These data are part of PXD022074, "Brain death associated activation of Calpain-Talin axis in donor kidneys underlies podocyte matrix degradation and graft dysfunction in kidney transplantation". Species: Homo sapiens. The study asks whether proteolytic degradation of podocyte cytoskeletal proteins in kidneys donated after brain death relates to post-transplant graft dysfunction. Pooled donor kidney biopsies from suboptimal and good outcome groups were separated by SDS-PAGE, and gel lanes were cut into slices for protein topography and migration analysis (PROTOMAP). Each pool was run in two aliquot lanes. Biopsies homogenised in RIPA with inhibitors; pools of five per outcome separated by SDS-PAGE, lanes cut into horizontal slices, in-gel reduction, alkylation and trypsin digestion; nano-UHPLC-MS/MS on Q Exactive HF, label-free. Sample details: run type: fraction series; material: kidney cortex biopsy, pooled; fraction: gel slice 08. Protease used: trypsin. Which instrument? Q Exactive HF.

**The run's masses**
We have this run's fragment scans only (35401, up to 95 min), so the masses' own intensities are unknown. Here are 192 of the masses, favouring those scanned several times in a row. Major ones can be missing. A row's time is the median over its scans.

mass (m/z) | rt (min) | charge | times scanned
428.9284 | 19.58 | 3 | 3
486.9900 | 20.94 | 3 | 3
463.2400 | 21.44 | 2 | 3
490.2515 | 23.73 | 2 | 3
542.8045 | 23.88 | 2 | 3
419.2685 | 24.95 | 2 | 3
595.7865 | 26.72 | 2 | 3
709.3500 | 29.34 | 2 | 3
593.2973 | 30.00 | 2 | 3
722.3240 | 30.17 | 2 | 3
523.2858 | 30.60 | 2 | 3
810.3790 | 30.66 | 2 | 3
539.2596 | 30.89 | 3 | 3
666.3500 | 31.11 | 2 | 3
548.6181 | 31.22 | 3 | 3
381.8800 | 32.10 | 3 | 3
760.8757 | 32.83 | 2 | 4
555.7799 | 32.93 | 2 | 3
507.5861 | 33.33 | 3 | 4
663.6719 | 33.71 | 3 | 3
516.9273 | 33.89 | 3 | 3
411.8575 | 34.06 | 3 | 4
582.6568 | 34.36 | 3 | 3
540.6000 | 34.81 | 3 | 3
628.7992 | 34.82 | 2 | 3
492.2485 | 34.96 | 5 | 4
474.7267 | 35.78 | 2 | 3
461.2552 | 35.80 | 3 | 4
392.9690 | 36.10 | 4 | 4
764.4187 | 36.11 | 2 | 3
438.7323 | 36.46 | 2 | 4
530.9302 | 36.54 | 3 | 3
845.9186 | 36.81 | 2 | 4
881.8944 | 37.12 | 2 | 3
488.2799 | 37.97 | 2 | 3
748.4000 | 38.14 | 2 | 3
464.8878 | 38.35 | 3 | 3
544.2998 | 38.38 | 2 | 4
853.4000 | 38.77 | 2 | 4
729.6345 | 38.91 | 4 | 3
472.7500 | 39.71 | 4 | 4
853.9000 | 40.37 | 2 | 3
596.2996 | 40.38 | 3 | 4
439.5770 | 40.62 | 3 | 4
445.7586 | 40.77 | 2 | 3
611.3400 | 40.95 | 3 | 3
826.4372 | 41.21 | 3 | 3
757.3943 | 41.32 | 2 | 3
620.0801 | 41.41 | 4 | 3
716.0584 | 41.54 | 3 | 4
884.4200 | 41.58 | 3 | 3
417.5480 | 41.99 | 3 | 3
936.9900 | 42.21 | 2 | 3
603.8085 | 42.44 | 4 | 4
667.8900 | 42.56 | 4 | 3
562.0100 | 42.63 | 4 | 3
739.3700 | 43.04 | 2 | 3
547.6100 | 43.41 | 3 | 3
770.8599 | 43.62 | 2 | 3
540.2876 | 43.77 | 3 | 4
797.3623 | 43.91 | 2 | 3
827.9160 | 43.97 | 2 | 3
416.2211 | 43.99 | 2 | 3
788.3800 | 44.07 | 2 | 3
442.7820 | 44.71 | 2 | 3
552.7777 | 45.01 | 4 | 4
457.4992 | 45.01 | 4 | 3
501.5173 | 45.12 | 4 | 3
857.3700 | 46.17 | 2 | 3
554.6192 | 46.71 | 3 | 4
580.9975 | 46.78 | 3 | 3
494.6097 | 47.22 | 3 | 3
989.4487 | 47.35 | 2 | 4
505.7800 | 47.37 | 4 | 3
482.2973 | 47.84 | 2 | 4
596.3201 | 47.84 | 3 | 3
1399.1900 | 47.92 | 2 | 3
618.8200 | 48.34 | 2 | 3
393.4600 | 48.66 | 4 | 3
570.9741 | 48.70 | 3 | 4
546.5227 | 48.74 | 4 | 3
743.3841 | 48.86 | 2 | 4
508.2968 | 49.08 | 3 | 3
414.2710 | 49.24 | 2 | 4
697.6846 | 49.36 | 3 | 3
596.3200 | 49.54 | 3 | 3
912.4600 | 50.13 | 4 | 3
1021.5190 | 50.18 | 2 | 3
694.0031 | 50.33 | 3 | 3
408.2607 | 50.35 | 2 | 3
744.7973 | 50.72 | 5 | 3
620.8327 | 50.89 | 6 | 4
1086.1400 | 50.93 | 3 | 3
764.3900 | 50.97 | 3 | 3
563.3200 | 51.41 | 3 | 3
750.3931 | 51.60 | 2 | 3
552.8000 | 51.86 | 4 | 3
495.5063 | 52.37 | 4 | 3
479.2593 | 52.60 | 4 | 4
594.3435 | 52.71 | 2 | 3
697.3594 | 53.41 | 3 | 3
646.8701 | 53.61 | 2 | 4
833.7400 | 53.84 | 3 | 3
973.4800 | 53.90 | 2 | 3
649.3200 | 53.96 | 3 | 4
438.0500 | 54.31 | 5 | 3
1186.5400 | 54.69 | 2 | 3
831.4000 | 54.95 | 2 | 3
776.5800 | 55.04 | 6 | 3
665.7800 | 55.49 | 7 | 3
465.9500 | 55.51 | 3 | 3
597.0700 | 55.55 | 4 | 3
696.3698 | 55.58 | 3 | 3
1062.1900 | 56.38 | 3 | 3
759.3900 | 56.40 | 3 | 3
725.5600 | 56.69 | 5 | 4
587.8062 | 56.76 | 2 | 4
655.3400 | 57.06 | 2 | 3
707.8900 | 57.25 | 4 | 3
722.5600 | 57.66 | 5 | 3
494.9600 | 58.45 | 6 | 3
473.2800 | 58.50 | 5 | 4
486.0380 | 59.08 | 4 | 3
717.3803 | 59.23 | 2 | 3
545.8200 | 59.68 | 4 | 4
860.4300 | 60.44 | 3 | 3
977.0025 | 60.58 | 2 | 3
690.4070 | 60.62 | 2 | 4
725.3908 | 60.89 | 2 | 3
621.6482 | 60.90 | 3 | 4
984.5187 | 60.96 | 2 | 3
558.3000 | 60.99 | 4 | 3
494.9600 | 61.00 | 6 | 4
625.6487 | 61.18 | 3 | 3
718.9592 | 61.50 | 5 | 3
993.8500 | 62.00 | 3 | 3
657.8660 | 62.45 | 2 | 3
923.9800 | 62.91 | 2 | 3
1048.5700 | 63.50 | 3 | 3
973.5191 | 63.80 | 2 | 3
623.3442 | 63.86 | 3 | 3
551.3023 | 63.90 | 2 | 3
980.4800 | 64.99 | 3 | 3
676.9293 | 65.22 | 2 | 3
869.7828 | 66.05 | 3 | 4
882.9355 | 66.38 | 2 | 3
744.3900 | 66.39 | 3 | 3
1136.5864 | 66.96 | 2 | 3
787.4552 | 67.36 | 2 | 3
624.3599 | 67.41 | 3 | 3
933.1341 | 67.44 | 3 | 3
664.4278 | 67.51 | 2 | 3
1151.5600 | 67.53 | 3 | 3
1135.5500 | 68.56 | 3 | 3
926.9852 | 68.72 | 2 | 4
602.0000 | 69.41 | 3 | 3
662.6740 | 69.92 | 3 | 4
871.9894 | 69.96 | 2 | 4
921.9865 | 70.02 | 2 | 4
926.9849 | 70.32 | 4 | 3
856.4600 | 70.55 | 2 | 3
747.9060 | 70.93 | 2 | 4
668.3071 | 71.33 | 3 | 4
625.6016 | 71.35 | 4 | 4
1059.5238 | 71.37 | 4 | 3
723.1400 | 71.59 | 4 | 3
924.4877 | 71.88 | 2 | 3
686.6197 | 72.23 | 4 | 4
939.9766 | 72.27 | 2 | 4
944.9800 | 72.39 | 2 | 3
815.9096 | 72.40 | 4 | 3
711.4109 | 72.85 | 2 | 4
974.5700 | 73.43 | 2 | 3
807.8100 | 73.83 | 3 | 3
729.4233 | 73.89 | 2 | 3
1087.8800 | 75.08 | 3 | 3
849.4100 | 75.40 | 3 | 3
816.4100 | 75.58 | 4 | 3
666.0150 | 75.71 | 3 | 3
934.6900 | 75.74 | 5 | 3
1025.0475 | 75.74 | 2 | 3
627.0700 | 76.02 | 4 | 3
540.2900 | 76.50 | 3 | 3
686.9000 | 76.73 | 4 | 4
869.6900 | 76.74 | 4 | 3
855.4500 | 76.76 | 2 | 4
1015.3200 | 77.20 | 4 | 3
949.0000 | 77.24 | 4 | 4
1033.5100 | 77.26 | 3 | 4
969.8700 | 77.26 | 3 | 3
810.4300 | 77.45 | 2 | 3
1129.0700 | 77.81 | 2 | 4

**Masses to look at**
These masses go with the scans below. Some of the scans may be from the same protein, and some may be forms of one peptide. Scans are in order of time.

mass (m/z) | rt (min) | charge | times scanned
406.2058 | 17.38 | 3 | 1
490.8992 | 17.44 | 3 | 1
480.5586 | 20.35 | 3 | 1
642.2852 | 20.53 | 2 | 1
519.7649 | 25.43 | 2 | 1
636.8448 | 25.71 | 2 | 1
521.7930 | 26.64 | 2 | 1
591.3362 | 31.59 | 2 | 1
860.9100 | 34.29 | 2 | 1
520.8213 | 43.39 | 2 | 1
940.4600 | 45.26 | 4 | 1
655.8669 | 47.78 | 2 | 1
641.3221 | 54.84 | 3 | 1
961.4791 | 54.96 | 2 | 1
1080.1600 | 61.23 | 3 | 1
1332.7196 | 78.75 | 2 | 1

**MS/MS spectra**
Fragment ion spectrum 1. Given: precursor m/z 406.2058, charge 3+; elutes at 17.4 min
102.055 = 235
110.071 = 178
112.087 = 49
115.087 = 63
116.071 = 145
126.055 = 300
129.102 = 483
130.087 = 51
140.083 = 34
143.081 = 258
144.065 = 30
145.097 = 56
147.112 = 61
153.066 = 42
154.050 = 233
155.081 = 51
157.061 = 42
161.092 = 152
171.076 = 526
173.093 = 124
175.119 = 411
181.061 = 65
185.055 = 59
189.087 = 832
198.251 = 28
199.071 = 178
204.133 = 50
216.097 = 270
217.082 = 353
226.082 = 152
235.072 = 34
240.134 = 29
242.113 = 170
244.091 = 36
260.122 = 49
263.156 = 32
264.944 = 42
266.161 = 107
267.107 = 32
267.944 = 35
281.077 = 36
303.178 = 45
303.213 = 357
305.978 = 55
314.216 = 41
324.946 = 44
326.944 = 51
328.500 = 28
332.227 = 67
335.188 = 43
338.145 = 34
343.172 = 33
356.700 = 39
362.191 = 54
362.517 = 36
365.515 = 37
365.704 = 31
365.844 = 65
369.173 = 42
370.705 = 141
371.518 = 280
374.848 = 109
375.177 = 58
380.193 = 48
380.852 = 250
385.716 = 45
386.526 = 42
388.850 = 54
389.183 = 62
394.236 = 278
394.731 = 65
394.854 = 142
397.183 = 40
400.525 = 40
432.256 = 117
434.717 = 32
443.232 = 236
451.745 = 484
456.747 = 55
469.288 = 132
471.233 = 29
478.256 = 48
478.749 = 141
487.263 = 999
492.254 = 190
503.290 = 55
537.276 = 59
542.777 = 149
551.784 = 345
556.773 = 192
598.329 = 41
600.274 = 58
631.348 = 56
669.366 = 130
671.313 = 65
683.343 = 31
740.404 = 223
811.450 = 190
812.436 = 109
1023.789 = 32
First choice: NEADRQAEKR (99%)
Labelled peaks:
immonium E	102.055
immonium R-NH3	112.087
y1	175.119
a2	216.097
b2-H2O	226.082
b2	244.091
y2	303.213
ADR internal	343.172
y6-NH3++	385.716
y6++	394.236
parent-NH3+++	400.525
y3	432.256
y7-NH3++	443.232
y7++	451.745
ADRQ internal	471.233
y8-H2O++	478.256
y8-NH3++	478.749
y8++	487.263
y4	503.290
y9-H2O++	542.777
y9++	551.784
y5	631.348
Apparently also in the isolation window: SESTAAAEHKGK, 3+, precursor 405.87. Ions: y1 147.112, y2 204.133, b2 217.082, y3 332.227, y4 469.288, y5 598.329, y6 669.366, y7 740.404

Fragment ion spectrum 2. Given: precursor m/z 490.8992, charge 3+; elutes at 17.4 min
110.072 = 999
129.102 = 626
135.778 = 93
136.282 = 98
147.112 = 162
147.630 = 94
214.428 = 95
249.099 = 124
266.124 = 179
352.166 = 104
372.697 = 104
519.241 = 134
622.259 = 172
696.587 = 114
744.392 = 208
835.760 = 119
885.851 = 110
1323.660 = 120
First choice: HQDTASSPKDQEK (90%)
Labelled peaks:
immonium H	110.072
y1-H2O	129.102
y1	147.112
b2-NH3	249.099
b2	266.124
y6++	372.697
y4	519.241
b6-H2O	622.259
y6	744.392

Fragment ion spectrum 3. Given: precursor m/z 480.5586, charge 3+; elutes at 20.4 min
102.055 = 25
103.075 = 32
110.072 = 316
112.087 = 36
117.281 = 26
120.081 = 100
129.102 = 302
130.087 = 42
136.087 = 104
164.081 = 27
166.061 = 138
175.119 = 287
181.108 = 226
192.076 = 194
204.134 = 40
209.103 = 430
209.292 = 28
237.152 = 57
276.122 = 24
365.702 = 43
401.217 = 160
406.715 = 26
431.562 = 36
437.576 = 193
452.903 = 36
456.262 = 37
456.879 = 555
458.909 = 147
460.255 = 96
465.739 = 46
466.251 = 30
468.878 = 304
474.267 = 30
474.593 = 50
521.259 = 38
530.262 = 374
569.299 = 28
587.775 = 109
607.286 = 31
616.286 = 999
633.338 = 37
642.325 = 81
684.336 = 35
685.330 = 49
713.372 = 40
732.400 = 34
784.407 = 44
First choice: AHGDEEAAGEAARR (99%)
Labelled peaks:
immonium E	102.055
immonium H	110.072
immonium R-NH3	112.087
y1	175.119
a2	181.108
b2	209.103
y4++	237.152
y7++	365.702
y8++	401.217
y4-NH3	456.262
y13+++	456.879
y9++	465.739
y10-H2O++	521.259
y10++	530.262
y11++	587.775
y12-H2O++	607.286
y12++	616.286
y6-NH3	642.325
y7-NH3	713.372
y8-NH3	784.407

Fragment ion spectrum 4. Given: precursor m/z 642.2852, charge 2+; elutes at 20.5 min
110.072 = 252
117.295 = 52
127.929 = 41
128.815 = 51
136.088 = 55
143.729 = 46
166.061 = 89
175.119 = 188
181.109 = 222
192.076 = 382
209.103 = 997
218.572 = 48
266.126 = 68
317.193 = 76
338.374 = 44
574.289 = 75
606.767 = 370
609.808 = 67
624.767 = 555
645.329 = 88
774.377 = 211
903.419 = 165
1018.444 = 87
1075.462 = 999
First choice: AHGDEEAAGEAAR (99%)
Labelled peaks:
immonium H	110.072
y1	175.119
a2	181.109
b2	209.103
b3	266.126
y3	317.193
y6	574.289
y12++	606.767
y7	645.329
y8	774.377
y9	903.419
y10	1018.444
y11	1075.462

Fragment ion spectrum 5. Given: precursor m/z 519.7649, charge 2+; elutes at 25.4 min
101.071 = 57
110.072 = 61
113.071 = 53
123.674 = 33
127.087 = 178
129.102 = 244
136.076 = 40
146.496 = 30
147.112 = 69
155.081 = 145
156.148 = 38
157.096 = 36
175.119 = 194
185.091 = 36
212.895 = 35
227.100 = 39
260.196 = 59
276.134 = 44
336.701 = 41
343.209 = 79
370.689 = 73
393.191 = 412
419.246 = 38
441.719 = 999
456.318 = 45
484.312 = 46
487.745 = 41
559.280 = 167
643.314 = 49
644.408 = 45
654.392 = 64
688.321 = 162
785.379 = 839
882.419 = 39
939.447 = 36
First choice: VGPPESEPAR (99%)
Labelled peaks:
GP-CO internal	127.087
a2	129.102
GP internal	155.081
b2	157.096
y1	175.119
PE internal	227.100
y3	343.209
y7++	393.191
y8++	441.719
y5	559.280
y6	688.321
y7	785.379
y8	882.419
y9	939.447

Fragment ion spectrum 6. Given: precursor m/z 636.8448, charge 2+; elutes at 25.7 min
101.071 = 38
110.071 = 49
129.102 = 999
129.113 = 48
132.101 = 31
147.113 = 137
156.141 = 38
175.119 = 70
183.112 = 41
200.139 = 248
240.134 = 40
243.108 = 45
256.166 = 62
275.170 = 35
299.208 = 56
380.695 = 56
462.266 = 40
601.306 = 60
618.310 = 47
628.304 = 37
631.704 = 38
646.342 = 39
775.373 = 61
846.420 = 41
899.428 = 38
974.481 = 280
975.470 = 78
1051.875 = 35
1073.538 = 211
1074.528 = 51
First choice: AKVGAAEEELQK (99%)
Labelled peaks:
immonium Q	101.071
y1-H2O	129.102
y1	147.113
b2-NH3	183.112
b2	200.139
y2	275.170
b3	299.208
y5	646.342
y7	846.420
y9	974.481
y10	1073.538

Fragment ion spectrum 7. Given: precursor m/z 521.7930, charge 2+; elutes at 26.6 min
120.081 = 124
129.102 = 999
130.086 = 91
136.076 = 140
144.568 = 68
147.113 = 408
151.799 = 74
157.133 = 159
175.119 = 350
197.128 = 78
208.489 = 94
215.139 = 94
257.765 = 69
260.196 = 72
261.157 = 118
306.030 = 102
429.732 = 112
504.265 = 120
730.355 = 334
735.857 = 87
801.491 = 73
First choice: KAIPEEDLK (99%)
Labelled peaks:
y1-H2O	129.102
y1-NH3	130.086
y1	147.113
b4-NH3++	197.128
y2	260.196
b5-H2O++	261.157
y4	504.265
y6	730.355

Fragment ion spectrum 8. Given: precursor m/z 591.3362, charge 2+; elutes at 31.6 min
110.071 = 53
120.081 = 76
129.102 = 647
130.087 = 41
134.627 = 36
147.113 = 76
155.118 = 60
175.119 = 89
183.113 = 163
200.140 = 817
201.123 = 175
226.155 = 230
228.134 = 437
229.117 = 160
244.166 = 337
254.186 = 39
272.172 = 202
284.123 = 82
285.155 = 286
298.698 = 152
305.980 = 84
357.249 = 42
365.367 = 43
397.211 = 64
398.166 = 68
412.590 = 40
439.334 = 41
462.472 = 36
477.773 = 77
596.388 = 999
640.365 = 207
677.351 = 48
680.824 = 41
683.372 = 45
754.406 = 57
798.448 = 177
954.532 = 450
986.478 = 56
First choice: NLGVSDPKVPR (99%)
Labelled peaks:
y1	175.119
a2	200.140
PK internal	226.155
b2	228.134
y2	272.172
b3	285.155
y5++	298.698
b8-H2O++	397.211
y9++	477.773
y5	596.388
y7	798.448
y9	954.532

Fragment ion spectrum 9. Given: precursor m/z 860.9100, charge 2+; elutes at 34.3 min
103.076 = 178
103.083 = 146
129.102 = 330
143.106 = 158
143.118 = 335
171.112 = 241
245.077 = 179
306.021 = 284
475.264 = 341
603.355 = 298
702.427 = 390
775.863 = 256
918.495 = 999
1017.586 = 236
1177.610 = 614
First choice: GLEDEC[Carbamidomethyl]VTDVKAQTR (99%)
Labelled peaks:
a2	143.118
b2	171.112
ED internal	245.077
y4	475.264
y5	603.355
y6	702.427
y13++	775.863
y8	918.495
y9	1017.586
y10	1177.610

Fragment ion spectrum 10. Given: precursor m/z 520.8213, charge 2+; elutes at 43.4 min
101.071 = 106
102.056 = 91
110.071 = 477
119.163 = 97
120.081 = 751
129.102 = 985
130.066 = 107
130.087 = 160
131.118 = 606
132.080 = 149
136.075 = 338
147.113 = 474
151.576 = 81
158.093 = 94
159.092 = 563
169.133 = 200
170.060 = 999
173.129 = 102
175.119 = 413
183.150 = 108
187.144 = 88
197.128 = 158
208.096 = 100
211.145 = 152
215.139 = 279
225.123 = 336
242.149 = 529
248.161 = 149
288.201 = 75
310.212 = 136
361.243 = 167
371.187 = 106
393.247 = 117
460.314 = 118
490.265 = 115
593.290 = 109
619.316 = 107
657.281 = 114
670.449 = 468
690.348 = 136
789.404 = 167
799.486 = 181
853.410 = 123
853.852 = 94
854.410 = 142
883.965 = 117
First choice: LQEPIVLTK (99%)
Labelled peaks:
immonium Q	101.071
immonium E	102.056
y1-H2O	129.102
y1-NH3	130.087
y1	147.113
b2-NH3	225.123
b2	242.149
y2	248.161
PIV internal	310.212
y3	361.243
b3	371.187
y4	460.314
y6	670.449
y7	799.486

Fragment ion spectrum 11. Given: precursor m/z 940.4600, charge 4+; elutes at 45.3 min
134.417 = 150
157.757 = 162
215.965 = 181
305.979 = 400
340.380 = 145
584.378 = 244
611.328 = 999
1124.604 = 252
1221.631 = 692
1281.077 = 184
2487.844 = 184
First choice: QQLSEMKSHVEDGDIAGAPASSPEAPPAEQDPVQLK selected as M+2 (55%)
Labelled peaks:
y5	584.378
y11++	611.328
y10	1124.604
y11	1221.631

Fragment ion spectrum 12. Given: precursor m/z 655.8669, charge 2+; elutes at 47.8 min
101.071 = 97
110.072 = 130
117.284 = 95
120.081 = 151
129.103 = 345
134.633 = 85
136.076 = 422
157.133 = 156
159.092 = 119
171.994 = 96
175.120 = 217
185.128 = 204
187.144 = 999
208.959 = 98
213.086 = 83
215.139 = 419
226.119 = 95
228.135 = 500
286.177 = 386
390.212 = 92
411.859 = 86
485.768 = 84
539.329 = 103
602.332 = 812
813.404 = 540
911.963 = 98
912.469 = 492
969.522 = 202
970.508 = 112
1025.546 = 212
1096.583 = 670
First choice: TIALVNC[Carbamidomethyl]GPPLR (99%)
Labelled peaks:
IA-CO internal	157.133
y1	175.120
IA internal	185.128
a2	187.144
b2	215.139
b3	286.177
y5	539.329
y7	813.404
y8	912.469
y9	1025.546
y10	1096.583

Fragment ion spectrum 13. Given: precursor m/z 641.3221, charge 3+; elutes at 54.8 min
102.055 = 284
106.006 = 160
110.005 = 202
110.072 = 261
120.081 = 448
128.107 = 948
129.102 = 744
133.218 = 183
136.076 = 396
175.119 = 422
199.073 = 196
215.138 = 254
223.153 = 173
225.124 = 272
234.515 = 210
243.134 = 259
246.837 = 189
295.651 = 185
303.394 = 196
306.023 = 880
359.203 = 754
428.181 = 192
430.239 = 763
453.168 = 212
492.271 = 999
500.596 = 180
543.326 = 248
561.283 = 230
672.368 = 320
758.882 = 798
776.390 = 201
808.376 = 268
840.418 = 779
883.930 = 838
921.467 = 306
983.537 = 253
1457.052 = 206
First choice: ADEHILELEAEELAPSR (99%)
Labelled peaks:
immonium E	102.055
immonium H	110.072
y1	175.119
y3	359.203
y4	430.239
b4	453.168
y5	543.326
b10++	561.283
y6	672.368
b7	808.376
b8	921.467

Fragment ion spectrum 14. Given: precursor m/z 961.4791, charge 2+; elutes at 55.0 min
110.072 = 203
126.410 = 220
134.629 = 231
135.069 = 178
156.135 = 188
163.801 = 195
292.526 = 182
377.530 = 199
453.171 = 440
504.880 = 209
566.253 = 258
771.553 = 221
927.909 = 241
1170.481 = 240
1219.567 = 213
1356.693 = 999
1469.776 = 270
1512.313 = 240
First choice: ADEHILELEAEELAPSR (60%)
Labelled peaks:
immonium H	110.072
b4	453.171
b5	566.253
y12	1356.693
y13	1469.776

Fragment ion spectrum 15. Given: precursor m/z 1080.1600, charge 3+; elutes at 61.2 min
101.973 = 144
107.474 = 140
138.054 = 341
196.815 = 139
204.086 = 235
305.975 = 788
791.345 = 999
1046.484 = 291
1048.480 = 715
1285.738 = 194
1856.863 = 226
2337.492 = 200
First choice: SSRNPFEEVSGLEEEEAGELGSLPNGTSC[Carbamidomethyl]R selected as M+1 (60%)
Labelled peaks:
y7	791.345
b9	1046.484
y10	1048.480

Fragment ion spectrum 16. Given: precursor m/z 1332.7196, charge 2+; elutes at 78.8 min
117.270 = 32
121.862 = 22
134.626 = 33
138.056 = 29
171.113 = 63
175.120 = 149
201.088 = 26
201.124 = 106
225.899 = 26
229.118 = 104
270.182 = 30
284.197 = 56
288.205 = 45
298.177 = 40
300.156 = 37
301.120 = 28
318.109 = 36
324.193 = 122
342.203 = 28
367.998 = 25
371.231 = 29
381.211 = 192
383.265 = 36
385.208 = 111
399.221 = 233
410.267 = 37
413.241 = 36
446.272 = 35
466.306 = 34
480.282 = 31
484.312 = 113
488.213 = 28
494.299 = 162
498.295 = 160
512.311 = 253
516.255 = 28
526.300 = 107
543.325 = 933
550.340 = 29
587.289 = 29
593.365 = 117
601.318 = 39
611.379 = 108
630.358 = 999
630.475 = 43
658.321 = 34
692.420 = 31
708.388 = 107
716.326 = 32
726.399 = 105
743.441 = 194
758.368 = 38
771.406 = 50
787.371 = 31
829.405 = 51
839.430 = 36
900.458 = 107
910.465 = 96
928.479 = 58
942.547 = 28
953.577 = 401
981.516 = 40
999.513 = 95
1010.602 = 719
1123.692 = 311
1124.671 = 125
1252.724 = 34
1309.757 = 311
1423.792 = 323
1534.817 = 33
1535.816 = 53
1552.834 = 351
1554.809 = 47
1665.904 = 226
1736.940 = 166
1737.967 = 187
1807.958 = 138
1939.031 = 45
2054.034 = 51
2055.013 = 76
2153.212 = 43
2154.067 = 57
First choice: EVLGLVDMAALENGELGPLLSPGTLR (99%)
Labelled peaks:
LG internal	171.113
y1	175.120
a2	201.124
b2	229.118
VLG internal	270.182
LGL internal	284.197
y2	288.205
LSP internal	298.177
GEL internal	300.156
DMA internal	318.109
b3-H2O	324.193
b3	342.203
a4	371.231
b4-H2O	381.211
VLGL internal	383.265
GLVD internal	385.208
b4	399.221
y4	446.272
a5	484.312
b5-H2O	494.299
b5	512.311
y5-NH3	526.300
y5	543.325
b6-H2O	593.365
b6	611.379
y6	630.358
b7-H2O	708.388
b7	726.399
y7	743.441
b8-H2O	839.430
b9-H2O	910.465
b9	928.479
y9	953.577
b10-H2O	981.516
b10	999.513
y10	1010.602
y11	1123.692
y12	1252.724
y13	1309.757
y14	1423.792
y15-H2O	1534.817
y15-NH3	1535.816
y15	1552.834
y16	1665.904
y17	1736.940
y18	1807.958
y19	1939.031
y20	2054.034

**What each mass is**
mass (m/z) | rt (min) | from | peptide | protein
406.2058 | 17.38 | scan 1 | NEADRQAEKR | PHACTR4
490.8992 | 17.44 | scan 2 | HQDTASSPKDQEK | ARHGAP12
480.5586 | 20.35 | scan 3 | AHGDEEAAGEAARR | EXOC3L2
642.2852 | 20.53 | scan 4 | AHGDEEAAGEAAR | EXOC3L2
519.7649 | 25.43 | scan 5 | VGPPESEPAR | EXOC3L2
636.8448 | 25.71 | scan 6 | AKVGAAEEELQK | RRBP1
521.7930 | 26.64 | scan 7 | KAIPEEDLK | PHACTR4
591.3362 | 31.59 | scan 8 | NLGVSDPKVPR | EXOC3L2
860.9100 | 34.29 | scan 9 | GLEDEC[Carbamidomethyl]VTDVKAQTR | EXOC3L2
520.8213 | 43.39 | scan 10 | LQEPIVLTK | ARHGAP12
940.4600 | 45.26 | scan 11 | QQLSEMKSHVEDGDIAGAPASSPEAPPAEQDPVQLK selected as M+2 (uncertain) | RRBP1, if the peptide is right
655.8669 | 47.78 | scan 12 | TIALVNC[Carbamidomethyl]GPPLR | EXOC3L2
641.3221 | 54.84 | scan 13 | ADEHILELEAEELAPSR | EXOC3L2
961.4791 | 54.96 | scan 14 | ADEHILELEAEELAPSR (uncertain) | EXOC3L2, if the peptide is right
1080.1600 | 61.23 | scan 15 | SSRNPFEEVSGLEEEEAGELGSLPNGTSC[Carbamidomethyl]R selected as M+1 (uncertain) | EXOC3L2, if the peptide is right
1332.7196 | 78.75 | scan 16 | EVLGLVDMAALENGELGPLLSPGTLR | EXOC3L2

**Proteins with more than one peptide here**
- Scans 1 and 7: 2 peptides of Phosphatase and actin regulator 4 (PHACTR4, Q8IZ21). These scans cover residues 134-142 and 608-617 of its 702 residues.
- Scans 2 and 10: 2 peptides of Rho GTPase-activating protein 12 (ARHGAP12, Q8IWW6). These scans cover residues 411-419 and 454-466 of its 846 residues.
- Scans 3, 4, 5, 8, 9, 12, 13 and 16: 8 peptides of Exocyst complex component 3-like protein 2 (EXOC3L2, Q2M3D2). These scans cover residues 6-16, 115-128, 190-206, 387-427, 517-528 and 537-546 of its 802 residues. Scans 14 and 15 may belong here too.